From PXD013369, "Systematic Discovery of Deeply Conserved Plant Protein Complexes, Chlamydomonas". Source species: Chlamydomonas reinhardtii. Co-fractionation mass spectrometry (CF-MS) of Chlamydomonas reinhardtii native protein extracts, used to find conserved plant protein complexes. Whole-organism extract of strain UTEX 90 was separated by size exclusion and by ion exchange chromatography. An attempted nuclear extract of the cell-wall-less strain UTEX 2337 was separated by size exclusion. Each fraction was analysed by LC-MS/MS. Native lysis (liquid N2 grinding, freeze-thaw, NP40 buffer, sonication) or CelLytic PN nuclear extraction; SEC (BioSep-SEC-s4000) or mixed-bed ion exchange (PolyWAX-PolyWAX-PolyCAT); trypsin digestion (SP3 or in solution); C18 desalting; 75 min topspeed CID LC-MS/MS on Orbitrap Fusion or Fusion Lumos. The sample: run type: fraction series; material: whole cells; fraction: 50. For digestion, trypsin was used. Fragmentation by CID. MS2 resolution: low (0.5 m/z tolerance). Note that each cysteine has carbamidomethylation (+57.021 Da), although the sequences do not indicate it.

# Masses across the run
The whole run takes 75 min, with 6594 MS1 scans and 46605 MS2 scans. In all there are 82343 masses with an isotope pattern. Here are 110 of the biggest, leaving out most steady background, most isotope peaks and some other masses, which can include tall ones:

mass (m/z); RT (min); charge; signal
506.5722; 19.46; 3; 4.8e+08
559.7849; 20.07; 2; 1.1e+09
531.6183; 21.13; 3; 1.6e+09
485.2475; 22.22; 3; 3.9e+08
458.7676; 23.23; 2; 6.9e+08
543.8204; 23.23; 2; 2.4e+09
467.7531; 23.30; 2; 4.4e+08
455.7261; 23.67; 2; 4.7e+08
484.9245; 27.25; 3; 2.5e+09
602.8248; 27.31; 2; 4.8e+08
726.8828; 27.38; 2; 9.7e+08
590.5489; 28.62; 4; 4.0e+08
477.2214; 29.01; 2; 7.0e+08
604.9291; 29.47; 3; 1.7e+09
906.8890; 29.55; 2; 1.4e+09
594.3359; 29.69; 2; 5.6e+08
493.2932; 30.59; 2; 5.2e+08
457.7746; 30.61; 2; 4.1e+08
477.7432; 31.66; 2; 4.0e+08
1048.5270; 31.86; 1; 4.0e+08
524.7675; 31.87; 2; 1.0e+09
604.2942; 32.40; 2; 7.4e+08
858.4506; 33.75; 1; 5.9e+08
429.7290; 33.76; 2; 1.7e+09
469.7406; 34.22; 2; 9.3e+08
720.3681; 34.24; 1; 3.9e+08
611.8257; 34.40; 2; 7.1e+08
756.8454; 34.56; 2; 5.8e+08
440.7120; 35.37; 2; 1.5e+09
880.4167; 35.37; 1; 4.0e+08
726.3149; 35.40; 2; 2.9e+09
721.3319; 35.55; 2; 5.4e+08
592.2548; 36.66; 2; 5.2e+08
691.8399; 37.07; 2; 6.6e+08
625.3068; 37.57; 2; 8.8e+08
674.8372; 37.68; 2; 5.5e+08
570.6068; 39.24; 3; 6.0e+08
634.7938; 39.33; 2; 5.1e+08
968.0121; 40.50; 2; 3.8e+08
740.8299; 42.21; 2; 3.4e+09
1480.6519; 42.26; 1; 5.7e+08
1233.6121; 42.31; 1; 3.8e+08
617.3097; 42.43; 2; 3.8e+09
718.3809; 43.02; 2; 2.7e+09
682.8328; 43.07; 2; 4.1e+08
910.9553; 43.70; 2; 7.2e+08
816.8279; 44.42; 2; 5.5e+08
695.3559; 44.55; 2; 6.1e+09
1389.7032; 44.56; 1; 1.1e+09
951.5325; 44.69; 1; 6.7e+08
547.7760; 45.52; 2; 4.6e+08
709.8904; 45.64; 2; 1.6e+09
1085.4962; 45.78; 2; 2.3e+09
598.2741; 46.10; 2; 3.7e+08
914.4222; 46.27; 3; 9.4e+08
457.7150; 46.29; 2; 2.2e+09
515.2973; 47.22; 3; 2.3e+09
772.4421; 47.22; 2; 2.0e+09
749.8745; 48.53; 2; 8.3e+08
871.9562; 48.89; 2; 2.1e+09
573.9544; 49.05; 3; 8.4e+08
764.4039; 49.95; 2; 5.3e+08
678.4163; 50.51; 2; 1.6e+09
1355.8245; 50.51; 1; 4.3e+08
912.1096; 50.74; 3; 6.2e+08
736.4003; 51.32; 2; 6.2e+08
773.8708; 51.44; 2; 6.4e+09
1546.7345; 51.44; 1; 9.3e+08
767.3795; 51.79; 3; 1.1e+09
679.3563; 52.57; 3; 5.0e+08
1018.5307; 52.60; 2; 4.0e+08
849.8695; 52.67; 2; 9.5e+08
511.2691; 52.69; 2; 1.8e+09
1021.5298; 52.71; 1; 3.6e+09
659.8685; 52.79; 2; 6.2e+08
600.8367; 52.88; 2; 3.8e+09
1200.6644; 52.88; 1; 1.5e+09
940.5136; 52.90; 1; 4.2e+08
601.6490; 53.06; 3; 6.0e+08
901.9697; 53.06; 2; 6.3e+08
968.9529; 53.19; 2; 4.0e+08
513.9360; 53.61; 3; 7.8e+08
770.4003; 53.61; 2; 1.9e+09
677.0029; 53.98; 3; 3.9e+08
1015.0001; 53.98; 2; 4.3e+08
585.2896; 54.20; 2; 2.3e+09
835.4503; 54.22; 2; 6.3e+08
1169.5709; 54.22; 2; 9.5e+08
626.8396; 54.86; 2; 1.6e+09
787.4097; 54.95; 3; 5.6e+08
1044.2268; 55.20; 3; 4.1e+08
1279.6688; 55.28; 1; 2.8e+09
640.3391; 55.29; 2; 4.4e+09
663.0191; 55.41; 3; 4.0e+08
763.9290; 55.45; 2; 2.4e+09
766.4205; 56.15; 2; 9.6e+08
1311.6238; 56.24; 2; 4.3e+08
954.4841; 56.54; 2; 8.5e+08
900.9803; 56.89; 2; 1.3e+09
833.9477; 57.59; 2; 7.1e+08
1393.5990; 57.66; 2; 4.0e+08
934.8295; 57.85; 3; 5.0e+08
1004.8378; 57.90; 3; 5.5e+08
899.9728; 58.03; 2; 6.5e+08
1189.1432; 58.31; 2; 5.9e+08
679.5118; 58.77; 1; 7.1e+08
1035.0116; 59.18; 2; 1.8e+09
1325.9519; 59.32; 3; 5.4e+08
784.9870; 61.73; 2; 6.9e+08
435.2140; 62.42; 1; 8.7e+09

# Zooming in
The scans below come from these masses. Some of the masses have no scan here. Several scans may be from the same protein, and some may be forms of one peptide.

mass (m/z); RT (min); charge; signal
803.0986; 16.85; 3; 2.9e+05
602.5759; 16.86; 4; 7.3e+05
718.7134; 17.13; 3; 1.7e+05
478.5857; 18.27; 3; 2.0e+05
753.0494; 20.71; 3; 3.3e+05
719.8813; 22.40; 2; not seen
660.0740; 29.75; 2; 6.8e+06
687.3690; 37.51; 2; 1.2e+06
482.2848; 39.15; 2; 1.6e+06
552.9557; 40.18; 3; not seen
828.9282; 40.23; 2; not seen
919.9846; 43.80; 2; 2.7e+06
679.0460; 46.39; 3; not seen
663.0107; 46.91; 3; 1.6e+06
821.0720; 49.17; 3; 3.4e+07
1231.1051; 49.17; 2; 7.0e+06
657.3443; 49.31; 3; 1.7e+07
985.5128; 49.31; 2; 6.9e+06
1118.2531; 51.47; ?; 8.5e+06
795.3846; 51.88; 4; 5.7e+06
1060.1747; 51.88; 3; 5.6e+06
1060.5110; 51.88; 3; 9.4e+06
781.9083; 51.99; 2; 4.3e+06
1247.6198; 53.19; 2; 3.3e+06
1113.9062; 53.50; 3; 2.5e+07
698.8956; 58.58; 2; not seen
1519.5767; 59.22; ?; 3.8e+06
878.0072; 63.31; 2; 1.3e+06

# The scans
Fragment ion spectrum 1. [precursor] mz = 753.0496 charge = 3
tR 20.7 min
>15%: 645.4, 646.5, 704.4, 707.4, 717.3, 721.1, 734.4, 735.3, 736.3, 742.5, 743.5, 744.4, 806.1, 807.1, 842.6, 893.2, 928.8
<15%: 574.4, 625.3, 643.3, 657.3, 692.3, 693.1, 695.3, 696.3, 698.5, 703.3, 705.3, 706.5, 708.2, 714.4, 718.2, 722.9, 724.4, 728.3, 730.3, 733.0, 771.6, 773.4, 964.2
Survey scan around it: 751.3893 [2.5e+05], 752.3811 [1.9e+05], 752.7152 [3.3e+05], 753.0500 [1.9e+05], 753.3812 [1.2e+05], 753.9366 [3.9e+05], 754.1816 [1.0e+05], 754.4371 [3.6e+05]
Interpreted peaks:
b8-H2O	625.3
b8 or y21(3+)	643.3
y7	645.4
b16(2+)	706.5
y15(2+)	707.4
b9	714.4
y16(2+)	771.6
y8	773.4
b18(2+)	806.1
y17(2+)	807.1
b10 or y18(2+)	842.6
y19(2+)	893.2
y20(2+)	928.8
y21(2+)	964.2
Putative peptide: DAAAAATAAKPAASQDAQPASSGVK at M+2 (confidence 0.90)
Protein: Uncharacterized protein (CHLRE_16g682750v5, A0A2K3CUY3)

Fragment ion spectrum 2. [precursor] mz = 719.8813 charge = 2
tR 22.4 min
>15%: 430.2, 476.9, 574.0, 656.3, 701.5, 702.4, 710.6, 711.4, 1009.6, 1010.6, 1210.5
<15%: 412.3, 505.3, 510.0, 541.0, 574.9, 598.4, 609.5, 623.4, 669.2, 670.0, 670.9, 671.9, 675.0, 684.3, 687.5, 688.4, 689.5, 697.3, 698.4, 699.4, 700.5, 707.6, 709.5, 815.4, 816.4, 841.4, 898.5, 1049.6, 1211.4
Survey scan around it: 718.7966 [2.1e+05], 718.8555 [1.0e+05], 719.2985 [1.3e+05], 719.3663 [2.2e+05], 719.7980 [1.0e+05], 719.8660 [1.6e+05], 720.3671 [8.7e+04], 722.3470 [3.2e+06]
Interpreted peaks:
b5-H2O or y9-H2O(2+)	412.3
b5	430.2
y11(2+)	505.3
y12(2+)	541.0
y6 or b7	598.4
b8 or y15(2+)	669.2
y7	699.4
prec-H2O(2+)	710.6
y11	1009.6
y11 iso1	1010.6
Putative peptide: TDAAAPAAATPVASPK (confidence 0.90)
Protein: Uncharacterized protein (CHLRE_16g682750v5, A0A2K3CUY3)

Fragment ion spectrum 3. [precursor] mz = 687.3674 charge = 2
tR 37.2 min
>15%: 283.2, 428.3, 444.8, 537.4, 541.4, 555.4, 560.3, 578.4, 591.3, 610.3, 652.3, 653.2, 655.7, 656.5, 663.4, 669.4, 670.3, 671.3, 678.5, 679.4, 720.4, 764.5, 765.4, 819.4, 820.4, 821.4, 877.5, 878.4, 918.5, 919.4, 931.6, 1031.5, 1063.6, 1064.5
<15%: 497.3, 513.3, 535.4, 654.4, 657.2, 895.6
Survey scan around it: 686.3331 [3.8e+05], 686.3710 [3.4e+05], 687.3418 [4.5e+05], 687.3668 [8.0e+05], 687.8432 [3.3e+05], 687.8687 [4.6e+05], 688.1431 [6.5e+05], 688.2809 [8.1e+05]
Interpreted peaks:
a5	428.3
b6-H2O	537.4
b6	555.4
y5	591.3
prec-H2O(2+)	678.5
y6	720.4
y7	819.4
y7 iso1	820.4
y8	918.5
y8 iso1	919.4
y9	1031.5
Putative peptide: IGATLVVEDEATR (confidence 0.90)
Protein: valine--tRNA ligase (CHLRE_07g350500v5, A0A2K3DL88)

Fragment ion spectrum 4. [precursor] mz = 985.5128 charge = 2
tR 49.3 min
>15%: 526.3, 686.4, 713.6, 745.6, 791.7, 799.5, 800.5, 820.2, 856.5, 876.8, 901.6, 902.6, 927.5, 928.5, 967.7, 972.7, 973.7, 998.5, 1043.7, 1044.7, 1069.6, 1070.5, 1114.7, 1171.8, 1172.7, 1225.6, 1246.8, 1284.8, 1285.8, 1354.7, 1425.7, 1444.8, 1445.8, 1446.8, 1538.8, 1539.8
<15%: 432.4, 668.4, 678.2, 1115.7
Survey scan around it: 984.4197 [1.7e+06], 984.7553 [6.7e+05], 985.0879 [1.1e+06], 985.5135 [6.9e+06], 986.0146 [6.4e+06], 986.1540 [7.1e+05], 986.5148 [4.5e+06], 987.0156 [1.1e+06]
Interpreted peaks:
y4	432.4
b5	526.3
b6-H2O	668.4
b14(2+)	678.2
b6	686.4
b15(2+)	713.6
y7	745.6
y16(2+)	791.7
b7	799.5
b7 iso1	800.5
y17(2+)	820.2
b8	856.5
y18(2+)	876.8
y9	901.6
y9 iso1	902.6
b9	927.5
b9 iso1	928.5
y10	972.7
y10 iso1	973.7
b10	998.5
y11	1043.7
y11 iso1	1044.7
b11	1069.6
b11 iso1	1070.5
y12	1114.7
y12 iso1	1115.7
y13	1171.8
y13 iso1	1172.7
b13	1225.6
y14	1284.8
y14 iso1	1285.8
b14	1354.7
b15	1425.7
y15	1444.8
y15 iso1	1445.8
b16	1538.8
b16 iso1	1539.8
Putative peptide: SMIGHCLGAAAGVEAIATLK (confidence 0.99)
Protein: 3-oxoacyl-[acyl-carrier-protein] synthase (CHLRE_11g467723v5, A0A2K3D7U3)

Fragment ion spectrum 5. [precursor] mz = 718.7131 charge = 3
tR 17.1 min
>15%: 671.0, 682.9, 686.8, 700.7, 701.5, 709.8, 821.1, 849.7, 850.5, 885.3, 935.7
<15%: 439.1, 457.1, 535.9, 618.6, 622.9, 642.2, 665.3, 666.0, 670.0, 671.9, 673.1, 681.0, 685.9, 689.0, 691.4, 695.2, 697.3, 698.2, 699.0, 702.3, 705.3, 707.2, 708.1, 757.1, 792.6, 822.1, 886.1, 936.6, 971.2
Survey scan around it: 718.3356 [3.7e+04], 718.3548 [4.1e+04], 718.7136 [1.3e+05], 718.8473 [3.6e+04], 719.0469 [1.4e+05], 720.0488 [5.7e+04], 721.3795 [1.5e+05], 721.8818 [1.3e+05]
Interpreted peaks:
b6-H2O	439.1
b6	457.1
y12(2+)	535.9
y16(2+)	671.0
y18(2+)	757.1
y19(2+)	792.6
y20(2+)	821.1
y21(2+)	849.7
y10	885.3
y10 iso1	886.1
y23(2+)	935.7
y24(2+)	971.2
Putative peptide: AAAATAGGAATGAAAGKPQGAAATAAK (confidence 0.90)
Protein: Uncharacterized protein (CHLRE_16g682750v5, A0A2K3CUY3)

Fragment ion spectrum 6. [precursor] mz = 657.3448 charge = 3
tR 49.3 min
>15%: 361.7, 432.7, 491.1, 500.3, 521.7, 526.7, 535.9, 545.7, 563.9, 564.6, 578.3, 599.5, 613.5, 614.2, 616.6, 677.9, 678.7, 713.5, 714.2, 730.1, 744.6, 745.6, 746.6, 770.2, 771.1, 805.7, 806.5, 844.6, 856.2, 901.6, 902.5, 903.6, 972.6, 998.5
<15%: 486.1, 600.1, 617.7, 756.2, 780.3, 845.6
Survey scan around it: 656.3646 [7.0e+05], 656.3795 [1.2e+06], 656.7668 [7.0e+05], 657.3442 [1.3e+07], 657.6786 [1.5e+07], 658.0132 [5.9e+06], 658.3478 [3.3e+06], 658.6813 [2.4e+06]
Same neutral mass as scan 4, at another charge and at about the same time. Recurring here: that scan's b14(2+), b15(2+), y4, y7 and y9.
Interpreted peaks:
y3	361.7
y4	432.7
b10-H2O(2+)	491.1
b11-H2O(2+) or b5	526.7
y5	545.7
b12(2+)	563.9
b13(2+)	613.5
y6	616.6
y6 iso1	617.7
b14(2+)	677.9
b15(2+)	713.5
y7	745.6
y7 iso1	746.6
b16(2+)	770.2
b17(2+)	805.7
y8	844.6
y8 iso1	845.6
b18(2+)	856.2
y9	901.6
y9 iso1	902.5
Putative peptide: SMIGHCLGAAAGVEAIATLK (confidence 0.99)
Protein: 3-oxoacyl-[acyl-carrier-protein] synthase (CHLRE_11g467723v5, A0A2K3D7U3)

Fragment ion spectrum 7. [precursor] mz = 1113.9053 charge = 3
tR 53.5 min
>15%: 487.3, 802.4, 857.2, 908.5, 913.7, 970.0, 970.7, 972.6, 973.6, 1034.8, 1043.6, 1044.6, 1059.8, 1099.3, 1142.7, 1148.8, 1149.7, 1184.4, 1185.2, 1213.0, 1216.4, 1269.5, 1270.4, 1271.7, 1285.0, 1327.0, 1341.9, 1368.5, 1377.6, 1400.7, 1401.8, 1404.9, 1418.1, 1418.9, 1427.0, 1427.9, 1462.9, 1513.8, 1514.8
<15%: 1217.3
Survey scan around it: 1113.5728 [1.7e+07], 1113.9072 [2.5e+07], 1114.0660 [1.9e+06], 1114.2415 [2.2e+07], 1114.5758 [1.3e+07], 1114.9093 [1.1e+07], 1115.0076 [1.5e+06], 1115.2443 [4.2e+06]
Interpreted peaks:
y4	487.3
y7	802.4
b15(2+) or y23(3+)	857.2
b8	908.5
b16(2+)	913.7
b17(2+)	970.0
y9	972.6
y9 iso1	973.6
b18(2+)	1034.8
y10	1043.6
y10 iso1	1044.6
b19(2+)	1099.3
y11	1142.7
b20(2+)	1148.8
b21(2+)	1184.4
b22(2+)	1213.0
y22(2+)	1216.4
b23(2+)	1269.5
y12	1271.7
y23(2+)	1285.0
b24(2+)	1327.0
b25-H2O(2+)	1368.5
b25(2+)	1377.6
y13	1400.7
y13 iso1	1401.8
b26(2+)	1427.0
y26(2+)	1462.9
y14	1513.8
y14 iso1	1514.8
Putative peptide: AIETGWLHPTLNQHNLIEEVAGIDTVPNEK at M+1 (confidence 0.50) / AIETGWLHPTLN[Deamidated]QHNLIEEVAGIDTVPNEK (confidence 0.20) / AIETGWLHPTLNQHN[Deamidated]LIEEVAGIDTVPNEK (confidence 0.15) / AIETGWLHPTLNQ[Deamidated]HNLIEEVAGIDTVPNEK (confidence 0.05)
A deamidated peptide is hard to tell from a heavier isotope of the unmodified one.
Protein: 3-oxoacyl-[acyl-carrier-protein] synthase (CHLRE_11g467723v5, A0A2K3D7U3)

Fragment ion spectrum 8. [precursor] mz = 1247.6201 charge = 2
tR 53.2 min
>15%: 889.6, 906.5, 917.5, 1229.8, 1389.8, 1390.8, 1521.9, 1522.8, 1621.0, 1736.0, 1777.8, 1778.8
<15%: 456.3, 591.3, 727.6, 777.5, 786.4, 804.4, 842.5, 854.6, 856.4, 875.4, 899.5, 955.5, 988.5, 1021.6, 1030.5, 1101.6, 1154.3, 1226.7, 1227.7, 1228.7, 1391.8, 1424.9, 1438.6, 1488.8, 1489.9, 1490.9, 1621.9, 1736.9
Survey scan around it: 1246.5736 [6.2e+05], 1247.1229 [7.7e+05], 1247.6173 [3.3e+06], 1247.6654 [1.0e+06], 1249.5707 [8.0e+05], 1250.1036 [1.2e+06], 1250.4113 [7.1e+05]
Interpreted peaks:
y7-H2O	899.5
y7	917.5
y8	988.5
b20-H2O(2+)	1101.6
b17	1777.8
b17 iso1	1778.8
Putative peptide: NYGDLSALEEEGLDAAEKQWKK (confidence 0.50) / IVGVSCSETAVYNEEGLDIPALR at M+2 (confidence 0.10)
Another sequence also explains some of the peaks.

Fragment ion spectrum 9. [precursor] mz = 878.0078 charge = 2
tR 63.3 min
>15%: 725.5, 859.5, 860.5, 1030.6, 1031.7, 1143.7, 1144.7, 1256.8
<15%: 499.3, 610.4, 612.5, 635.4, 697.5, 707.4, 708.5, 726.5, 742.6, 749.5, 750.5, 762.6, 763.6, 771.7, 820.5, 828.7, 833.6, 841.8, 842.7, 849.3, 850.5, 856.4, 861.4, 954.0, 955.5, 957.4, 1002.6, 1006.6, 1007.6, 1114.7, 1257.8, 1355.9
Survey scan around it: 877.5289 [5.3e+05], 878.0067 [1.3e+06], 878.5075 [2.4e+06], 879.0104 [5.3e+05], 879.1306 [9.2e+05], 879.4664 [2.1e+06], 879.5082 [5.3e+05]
Interpreted peaks:
b5	499.3
b6	612.5
a7	697.5
b7-H2O	707.4
b7	725.5
b7 iso1	726.5
y14(2+)	742.6
y7	749.5
y7 iso1	750.5
y8	820.5
b10	1006.6
b10 iso1	1007.6
y10	1030.6
y10 iso1	1031.7
y11	1143.7
y11 iso1	1144.7
y12	1256.8
y12 iso1	1257.8
y13	1355.9
Putative peptide: DGVQVLLPLAGLFDVAK (confidence 0.90)
Protein: valine--tRNA ligase (CHLRE_07g350500v5, A0A2K3DL88)

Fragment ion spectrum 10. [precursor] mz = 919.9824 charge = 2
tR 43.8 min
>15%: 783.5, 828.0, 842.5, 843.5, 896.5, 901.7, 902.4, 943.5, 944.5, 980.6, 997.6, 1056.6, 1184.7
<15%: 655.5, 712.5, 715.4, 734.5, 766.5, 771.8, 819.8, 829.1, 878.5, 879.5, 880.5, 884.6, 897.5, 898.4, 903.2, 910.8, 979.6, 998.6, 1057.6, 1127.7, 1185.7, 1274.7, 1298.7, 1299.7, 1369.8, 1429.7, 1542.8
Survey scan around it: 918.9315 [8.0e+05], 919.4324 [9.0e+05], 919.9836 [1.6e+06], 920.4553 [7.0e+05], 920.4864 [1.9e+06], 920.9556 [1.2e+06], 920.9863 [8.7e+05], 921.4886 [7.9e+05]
Interpreted peaks:
b7	655.5
b8	712.5
b9-NH3	766.5
b9	783.5
y8	842.5
y8 iso1	843.5
b10-H2O	878.5
b10-NH3	879.5
b10-NH3 iso1	880.5
y18(2+)	884.6
b10	896.5
b10 iso1	897.5
y9	943.5
y9 iso1	944.5
b11-H2O	979.6
b11-NH3	980.6
b11	997.6
b11 iso1	998.6
y10	1056.6
y10 iso1	1057.6
y11	1127.7
y12	1184.7
y12 iso1	1185.7
y13	1298.7
y13 iso1	1299.7
y14	1369.8
Putative peptide: AVVEAANGALTPEADAALR (confidence 0.90)
Protein: Glutamate dehydrogenase (gdh, Q7XXT3)

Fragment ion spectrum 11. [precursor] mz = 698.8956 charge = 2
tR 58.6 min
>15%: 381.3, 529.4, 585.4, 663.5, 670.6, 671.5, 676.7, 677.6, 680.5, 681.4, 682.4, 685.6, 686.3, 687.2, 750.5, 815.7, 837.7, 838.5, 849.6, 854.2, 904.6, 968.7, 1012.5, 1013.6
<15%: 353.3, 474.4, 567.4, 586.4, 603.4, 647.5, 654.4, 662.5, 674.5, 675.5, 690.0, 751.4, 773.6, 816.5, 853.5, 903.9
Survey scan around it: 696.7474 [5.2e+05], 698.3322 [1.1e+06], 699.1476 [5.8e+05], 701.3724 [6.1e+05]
Interpreted peaks:
y4	474.4
y5-H2O	585.4
y5	603.4
b6	647.5
y11(2+)	663.5
prec-H2O(2+)	690.0
y6	750.5
y6 iso1	751.4
y7	849.6
y8	1012.5
y8 iso1	1013.6
Putative peptide: ATLVYVFESVLR (confidence 0.90)
Protein: valine--tRNA ligase (CHLRE_07g350500v5, A0A2K3DL88)

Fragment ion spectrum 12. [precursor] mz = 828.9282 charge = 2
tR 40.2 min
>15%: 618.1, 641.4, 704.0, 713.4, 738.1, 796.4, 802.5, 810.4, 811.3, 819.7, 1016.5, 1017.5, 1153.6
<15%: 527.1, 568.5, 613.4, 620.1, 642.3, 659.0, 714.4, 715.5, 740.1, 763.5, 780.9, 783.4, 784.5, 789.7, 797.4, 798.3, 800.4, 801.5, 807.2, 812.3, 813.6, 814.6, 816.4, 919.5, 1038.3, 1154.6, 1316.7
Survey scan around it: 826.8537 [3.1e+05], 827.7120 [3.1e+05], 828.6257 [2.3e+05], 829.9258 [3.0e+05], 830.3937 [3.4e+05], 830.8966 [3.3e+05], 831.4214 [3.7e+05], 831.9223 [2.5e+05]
Interpreted peaks:
y10-H2O(2+)	568.5
a6	613.4
b6	641.4
b6 iso1	642.3
y11(2+)	659.0
y6	763.5
y14(2+)	800.4
y8	919.5
y9	1016.5
y9 iso1	1017.5
y10	1153.6
y10 iso1	1154.6
y11	1316.7
Putative peptide: GGIIYHPGVTLENMR (confidence 0.99)
Protein: Glutamate dehydrogenase (gdh, Q7XXT3)

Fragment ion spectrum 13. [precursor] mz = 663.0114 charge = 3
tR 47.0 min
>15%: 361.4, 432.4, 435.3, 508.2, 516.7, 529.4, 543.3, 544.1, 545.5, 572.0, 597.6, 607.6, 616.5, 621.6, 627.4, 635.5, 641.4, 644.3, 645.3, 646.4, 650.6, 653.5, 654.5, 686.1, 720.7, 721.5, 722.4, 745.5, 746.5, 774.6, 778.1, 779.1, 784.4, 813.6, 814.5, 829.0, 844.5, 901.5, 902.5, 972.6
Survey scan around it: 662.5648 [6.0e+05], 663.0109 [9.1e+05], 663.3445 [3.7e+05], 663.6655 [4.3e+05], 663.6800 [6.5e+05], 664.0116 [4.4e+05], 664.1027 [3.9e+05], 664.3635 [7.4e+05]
Interpreted peaks:
y3	361.4
y4	432.4
b10(2+)	508.2
b11(2+)	543.3
y5	545.5
b12(2+)	572.0
y6	616.5
b13(2+)	621.6
b14(2+)	686.1
b15(2+)	721.5
y7	745.5
y7 iso1	746.5
b16(2+)	778.1
b17(2+)	813.6
y8	844.5
y9	901.5
y9 iso1	902.5
y10	972.6
Putative peptide: SM[Oxidation]IGHCLGAAAGVEAIATLK at M+1 (confidence 0.90)
Protein: 3-oxoacyl-[acyl-carrier-protein] synthase (CHLRE_11g467723v5, A0A2K3D7U3)

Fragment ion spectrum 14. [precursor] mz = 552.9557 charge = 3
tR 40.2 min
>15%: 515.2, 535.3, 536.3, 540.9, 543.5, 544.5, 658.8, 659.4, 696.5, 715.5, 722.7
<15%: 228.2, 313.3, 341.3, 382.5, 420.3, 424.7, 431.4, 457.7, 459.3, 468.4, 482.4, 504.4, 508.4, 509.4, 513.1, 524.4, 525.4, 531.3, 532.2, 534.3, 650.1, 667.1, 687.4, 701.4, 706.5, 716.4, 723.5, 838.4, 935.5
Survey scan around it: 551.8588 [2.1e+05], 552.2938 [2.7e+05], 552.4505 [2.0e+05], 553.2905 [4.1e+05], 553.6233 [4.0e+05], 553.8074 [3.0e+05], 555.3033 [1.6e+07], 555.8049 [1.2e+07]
Interpreted peaks:
b3	228.2
b4	341.3
y6(2+)	382.5
y3	420.3
b5	504.4
y13(3+)	515.2
y4-H2O	531.3
y14(3+)	534.3
y11(2+)	658.8
y12-H2O(2+)	706.5
y12(2+)	715.5
Putative peptide: GGIIYHPGVTLENMR (confidence 0.99)
Protein: Glutamate dehydrogenase (gdh, Q7XXT3)

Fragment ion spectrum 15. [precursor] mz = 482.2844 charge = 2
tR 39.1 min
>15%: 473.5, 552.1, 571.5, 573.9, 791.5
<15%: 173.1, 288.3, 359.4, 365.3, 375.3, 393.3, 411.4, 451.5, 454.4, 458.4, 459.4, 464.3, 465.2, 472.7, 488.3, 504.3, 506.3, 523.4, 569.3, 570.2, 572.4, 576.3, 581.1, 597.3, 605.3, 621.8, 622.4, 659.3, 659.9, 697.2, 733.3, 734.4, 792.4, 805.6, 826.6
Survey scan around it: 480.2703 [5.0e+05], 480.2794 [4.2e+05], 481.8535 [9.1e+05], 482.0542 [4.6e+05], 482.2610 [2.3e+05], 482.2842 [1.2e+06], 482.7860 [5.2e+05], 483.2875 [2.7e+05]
Interpreted peaks:
b2	173.1
y2	288.3
y3	359.4
a4	365.3
b4-H2O	375.3
b4	393.3
y4	458.4
y4 iso1	459.4
prec-H2O(2+)	473.5
b5-H2O	488.3
b5	506.3
y5	571.5
y5 iso1	572.4
b6	605.3
y6	734.4
y7	791.5
y7 iso1	792.4
Putative peptide: TAGYLVALR (confidence 0.99)
Protein: Glutamate dehydrogenase (gdh, Q7XXT3)

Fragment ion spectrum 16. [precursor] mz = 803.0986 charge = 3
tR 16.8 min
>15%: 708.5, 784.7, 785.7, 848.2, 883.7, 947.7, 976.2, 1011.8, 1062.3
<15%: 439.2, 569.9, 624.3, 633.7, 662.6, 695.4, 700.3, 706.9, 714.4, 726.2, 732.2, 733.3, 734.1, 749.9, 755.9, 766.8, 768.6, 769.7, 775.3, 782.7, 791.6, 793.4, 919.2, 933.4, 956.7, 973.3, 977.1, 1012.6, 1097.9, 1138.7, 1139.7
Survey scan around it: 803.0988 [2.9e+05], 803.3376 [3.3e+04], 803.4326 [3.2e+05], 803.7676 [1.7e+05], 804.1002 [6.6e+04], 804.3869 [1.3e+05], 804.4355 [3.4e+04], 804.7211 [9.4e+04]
Relative to scan 5, this peptide measures about 253.16 Da heavier. Moved by the same mass, divided by the ion's charge: that scan's y10 to 1138.7 (y12 here), y12(2+) to 662.6 (y14(2+) here), y18(2+) to 883.7 (y20(2+) here), y19(2+) to 919.2 (y21(2+) here), y20(2+) to 947.7 (y22(2+) here).
Interpreted peaks:
b6-H2O	439.2
y12(2+)	569.9
b9-H2O	624.3
y14(2+)	662.6
b10-H2O	695.4
y25(3+)	708.5
y7	714.4
y26(3+)	732.2
y16(2+)	733.3
y27(3+)	755.9
y19(2+)	848.2
y20(2+)	883.7
y21(2+)	919.2
b24(2+)	933.4
y22(2+)	947.7
y23(2+)	976.2
y24(2+)	1011.8
y25(2+)	1062.3
y26(2+)	1097.9
y12	1138.7
y12 iso1	1139.7
Putative peptide: AAAATAGGAATGAAAGKPQGAAATAAKPR (confidence 0.99)
Protein: Uncharacterized protein (CHLRE_16g682750v5, A0A2K3CUY3)

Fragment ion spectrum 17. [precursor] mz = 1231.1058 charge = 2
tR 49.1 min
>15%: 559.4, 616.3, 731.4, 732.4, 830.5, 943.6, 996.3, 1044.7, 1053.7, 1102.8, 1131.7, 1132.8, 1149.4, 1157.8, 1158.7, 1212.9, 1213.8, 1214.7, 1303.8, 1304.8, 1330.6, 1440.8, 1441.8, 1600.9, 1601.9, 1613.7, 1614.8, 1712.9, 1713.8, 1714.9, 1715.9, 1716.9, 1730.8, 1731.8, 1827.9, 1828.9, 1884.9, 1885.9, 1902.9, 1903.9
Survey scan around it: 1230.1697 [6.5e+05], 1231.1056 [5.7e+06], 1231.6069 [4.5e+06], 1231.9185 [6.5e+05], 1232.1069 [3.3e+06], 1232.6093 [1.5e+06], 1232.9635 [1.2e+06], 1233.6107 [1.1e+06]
Interpreted peaks:
y5	559.4
b5-H2O	616.3
y7	731.4
y7 iso1	732.4
y8	830.5
y9	943.6
y18(2+)	996.3
y10	1044.7
y20(2+)	1102.8
y11	1131.7
y11 iso1	1132.8
b9	1158.7
y13	1303.8
y13 iso1	1304.8
b11	1330.6
y14	1440.8
y14 iso1	1441.8
y15	1600.9
y15 iso1	1601.9
b14-H2O	1613.7
b15-H2O	1712.9
b15-H2O iso1	1713.8
y16	1714.9
y16 iso1	1715.9
b15	1730.8
b15 iso1	1731.8
y17	1827.9
y17 iso1	1828.9
b17-H2O	1884.9
b17	1902.9
b17 iso1	1903.9
Putative peptide: EQVNYINCHATSTLVGDIAEVK (confidence 0.99)
Protein: 3-oxoacyl-[acyl-carrier-protein] synthase (CHLRE_11g467723v5, A0A2K3D7U3)

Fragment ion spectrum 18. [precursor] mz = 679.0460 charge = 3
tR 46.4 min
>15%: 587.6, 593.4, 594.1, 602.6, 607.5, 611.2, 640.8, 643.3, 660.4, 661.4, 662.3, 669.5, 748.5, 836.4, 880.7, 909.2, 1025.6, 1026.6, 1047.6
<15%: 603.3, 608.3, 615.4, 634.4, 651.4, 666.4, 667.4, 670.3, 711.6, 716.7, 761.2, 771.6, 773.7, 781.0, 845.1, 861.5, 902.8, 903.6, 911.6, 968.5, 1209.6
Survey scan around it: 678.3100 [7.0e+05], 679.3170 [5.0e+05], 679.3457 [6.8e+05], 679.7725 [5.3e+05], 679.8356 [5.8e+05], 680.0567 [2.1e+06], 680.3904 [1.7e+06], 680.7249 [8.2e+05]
Interpreted peaks:
y17(3+)	587.6
y18(3+)	611.2
y12(2+)	661.4
y13(2+)	711.6
y14(2+)	761.2
y17(2+)	880.7
b18(2+)	902.8
Putative peptide: GFAPAAVTGKPTWLHGIVGR (confidence 0.70)
Protein: Glutamate dehydrogenase (gdh, Q7XXT3), if the peptide is right

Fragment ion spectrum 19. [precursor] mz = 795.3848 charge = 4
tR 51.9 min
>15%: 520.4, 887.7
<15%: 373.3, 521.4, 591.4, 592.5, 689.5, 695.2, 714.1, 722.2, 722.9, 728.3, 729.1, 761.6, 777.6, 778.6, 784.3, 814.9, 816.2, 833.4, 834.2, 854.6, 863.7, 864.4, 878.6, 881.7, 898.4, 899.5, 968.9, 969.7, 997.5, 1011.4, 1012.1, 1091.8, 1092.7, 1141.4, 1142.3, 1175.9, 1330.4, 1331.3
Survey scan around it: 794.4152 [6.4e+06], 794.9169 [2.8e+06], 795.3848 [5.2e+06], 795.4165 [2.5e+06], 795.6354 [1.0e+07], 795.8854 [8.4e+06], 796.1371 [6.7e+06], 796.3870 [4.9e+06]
Interpreted peaks:
y4	520.4
y4 iso1	521.4
y5	591.4
y5 iso1	592.5
b13(2+)	714.1
b24(3+)	863.7
b17-H2O(2+) or b17-NH3(2+)	864.4
b8	878.6
y7	898.4
y7 iso1	899.5
y8	997.5
b21(2+)	1091.8
b22(2+)	1141.4
b25(2+)	1330.4
Putative peptide: KQHQITAAISNSFGFGGHNSVVCFAPFQE (confidence 0.90)
Protein: 3-oxoacyl-[acyl-carrier-protein] synthase (CHLRE_11g467723v5, A0A2K3D7U3)

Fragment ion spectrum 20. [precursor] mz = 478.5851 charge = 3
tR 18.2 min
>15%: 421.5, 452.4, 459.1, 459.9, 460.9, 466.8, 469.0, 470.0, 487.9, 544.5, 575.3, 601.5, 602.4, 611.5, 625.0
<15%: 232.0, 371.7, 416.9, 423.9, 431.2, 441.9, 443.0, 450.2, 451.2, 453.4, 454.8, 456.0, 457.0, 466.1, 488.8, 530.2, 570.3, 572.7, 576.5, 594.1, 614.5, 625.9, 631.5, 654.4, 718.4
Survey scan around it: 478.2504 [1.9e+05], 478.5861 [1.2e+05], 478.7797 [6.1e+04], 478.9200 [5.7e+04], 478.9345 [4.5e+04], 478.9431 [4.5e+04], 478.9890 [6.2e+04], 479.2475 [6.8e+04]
Interpreted peaks: none made
Putative peptide: unassigned

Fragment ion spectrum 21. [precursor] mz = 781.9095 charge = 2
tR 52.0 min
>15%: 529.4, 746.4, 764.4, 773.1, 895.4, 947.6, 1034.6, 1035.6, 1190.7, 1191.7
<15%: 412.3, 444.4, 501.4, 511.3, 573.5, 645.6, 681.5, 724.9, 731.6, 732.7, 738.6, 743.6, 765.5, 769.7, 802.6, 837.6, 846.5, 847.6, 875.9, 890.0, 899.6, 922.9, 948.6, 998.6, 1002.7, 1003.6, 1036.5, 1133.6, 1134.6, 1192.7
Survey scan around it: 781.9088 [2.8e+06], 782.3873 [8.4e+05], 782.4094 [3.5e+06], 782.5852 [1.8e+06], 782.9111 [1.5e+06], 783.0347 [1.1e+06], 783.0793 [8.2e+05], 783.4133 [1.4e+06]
Interpreted peaks:
b5-H2O	412.3
y4	444.4
a6	501.4
b6-H2O	511.3
b6	529.4
y5	573.5
y14(2+)	738.6
prec-H2O(2+)	773.1
y7	846.5
y7 iso1	847.6
y8	947.6
y8 iso1	948.6
y9	1034.6
y9 iso1	1035.6
y10	1133.6
y10 iso1	1134.6
y11	1190.7
y11 iso1	1191.7
Putative peptide: SDGLGVSTCIELALK (confidence 0.99)
Protein: 3-oxoacyl-[acyl-carrier-protein] synthase (CHLRE_11g467723v5, A0A2K3D7U3)

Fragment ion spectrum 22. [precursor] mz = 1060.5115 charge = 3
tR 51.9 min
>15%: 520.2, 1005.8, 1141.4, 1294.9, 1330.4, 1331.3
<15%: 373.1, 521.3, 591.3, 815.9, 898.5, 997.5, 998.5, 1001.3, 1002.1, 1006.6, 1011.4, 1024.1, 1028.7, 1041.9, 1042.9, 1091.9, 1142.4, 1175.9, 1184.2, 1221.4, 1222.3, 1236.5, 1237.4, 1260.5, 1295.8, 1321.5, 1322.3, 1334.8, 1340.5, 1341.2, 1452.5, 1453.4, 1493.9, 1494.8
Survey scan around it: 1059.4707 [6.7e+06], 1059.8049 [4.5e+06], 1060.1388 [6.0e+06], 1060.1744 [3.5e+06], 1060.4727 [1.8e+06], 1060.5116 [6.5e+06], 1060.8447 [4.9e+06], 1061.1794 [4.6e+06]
Interpreted peaks:
y4	520.2
y4 iso1	521.3
y5	591.3
b15(2+)	815.9
y7	898.5
y8	997.5
b19(2+)	998.5
b21(2+)	1091.9
b22(2+)	1141.4
b23(2+)	1221.4
b24(2+)	1294.9
b25(2+)	1330.4
b27(2+)	1452.5
Putative peptide: KQHQITAAISNSFGFGGHNSVVCFAPFQE at M+1 (confidence 0.85)
Protein: 3-oxoacyl-[acyl-carrier-protein] synthase (CHLRE_11g467723v5, A0A2K3D7U3)

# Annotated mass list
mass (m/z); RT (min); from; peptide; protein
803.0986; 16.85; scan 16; AAAATAGGAATGAAAGKPQGAAATAAKPR; Uncharacterized protein (A0A2K3CUY3)
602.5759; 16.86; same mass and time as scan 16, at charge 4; AAAATAGGAATGAAAGKPQGAAATAAKPR; Uncharacterized protein (A0A2K3CUY3)
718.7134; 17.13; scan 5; AAAATAGGAATGAAAGKPQGAAATAAK; Uncharacterized protein (A0A2K3CUY3)
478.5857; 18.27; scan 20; not assigned; -
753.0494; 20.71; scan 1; DAAAAATAAKPAASQDAQPASSGVK at M+2; Uncharacterized protein (A0A2K3CUY3)
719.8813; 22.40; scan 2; TDAAAPAAATPVASPK; Uncharacterized protein (A0A2K3CUY3)
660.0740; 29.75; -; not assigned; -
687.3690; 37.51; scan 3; IGATLVVEDEATR; valine--tRNA ligase (A0A2K3DL88)
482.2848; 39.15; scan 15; TAGYLVALR; gdh
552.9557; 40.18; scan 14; GGIIYHPGVTLENMR; gdh
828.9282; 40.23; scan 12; GGIIYHPGVTLENMR; gdh
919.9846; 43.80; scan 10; AVVEAANGALTPEADAALR; gdh
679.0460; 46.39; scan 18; GFAPAAVTGKPTWLHGIVGR (uncertain); gdh, if the peptide is right
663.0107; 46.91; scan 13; SM[Oxidation]IGHCLGAAAGVEAIATLK at M+1; 3-oxoacyl-[acyl-carrier-protein] synthase (A0A2K3D7U3)
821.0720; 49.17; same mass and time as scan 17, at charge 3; EQVNYINCHATSTLVGDIAEVK; 3-oxoacyl-[acyl-carrier-protein] synthase (A0A2K3D7U3)
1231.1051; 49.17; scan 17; EQVNYINCHATSTLVGDIAEVK; 3-oxoacyl-[acyl-carrier-protein] synthase (A0A2K3D7U3)
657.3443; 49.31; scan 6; SMIGHCLGAAAGVEAIATLK; 3-oxoacyl-[acyl-carrier-protein] synthase (A0A2K3D7U3)
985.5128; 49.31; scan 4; SMIGHCLGAAAGVEAIATLK; 3-oxoacyl-[acyl-carrier-protein] synthase (A0A2K3D7U3)
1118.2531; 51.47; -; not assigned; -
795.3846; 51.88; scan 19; KQHQITAAISNSFGFGGHNSVVCFAPFQE; 3-oxoacyl-[acyl-carrier-protein] synthase (A0A2K3D7U3)
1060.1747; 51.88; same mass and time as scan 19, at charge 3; KQHQITAAISNSFGFGGHNSVVCFAPFQE; 3-oxoacyl-[acyl-carrier-protein] synthase (A0A2K3D7U3)
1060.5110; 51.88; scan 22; KQHQITAAISNSFGFGGHNSVVCFAPFQE at M+1; 3-oxoacyl-[acyl-carrier-protein] synthase (A0A2K3D7U3)
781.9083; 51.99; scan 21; SDGLGVSTCIELALK; 3-oxoacyl-[acyl-carrier-protein] synthase (A0A2K3D7U3)
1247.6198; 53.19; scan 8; NYGDLSALEEEGLDAAEKQWKK (uncertain); -
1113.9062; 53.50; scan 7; AIETGWLHPTLNQHNLIEEVAGIDTVPNEK at M+1 (uncertain); 3-oxoacyl-[acyl-carrier-protein] synthase (A0A2K3D7U3)
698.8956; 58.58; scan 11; ATLVYVFESVLR; valine--tRNA ligase (A0A2K3DL88)
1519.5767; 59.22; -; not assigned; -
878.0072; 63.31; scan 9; DGVQVLLPLAGLFDVAK; valine--tRNA ligase (A0A2K3DL88)

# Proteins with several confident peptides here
- Scans 1, 2, 5 and 16: 4 peptides of Uncharacterized protein (CHLRE_16g682750v5, A0A2K3CUY3). These scans cover residues 171-186, 234-262 and 338-362 of its 1551 residues.
- Scans 3, 9 and 11: 3 peptides of valine--tRNA ligase (CHLRE_07g350500v5, A0A2K3DL88). These scans cover residues 749-760, 829-841 and 888-904 of its 974 residues.
- Scans 4, 6, 7, 13, 17, 19, 21 and 22: 5 peptides of 3-oxoacyl-[acyl-carrier-protein] synthase (CHLRE_11g467723v5, A0A2K3D7U3). These scans cover residues 315-329, 336-357 and 376-454 of its 454 residues.
- Scans 10, 12, 14 and 15: 3 peptides of Glutamate dehydrogenase (gdh, Q7XXT3). These scans cover residues 100-114, 343-361 and 428-436 of its 448 residues. Scan 18 may belong here too.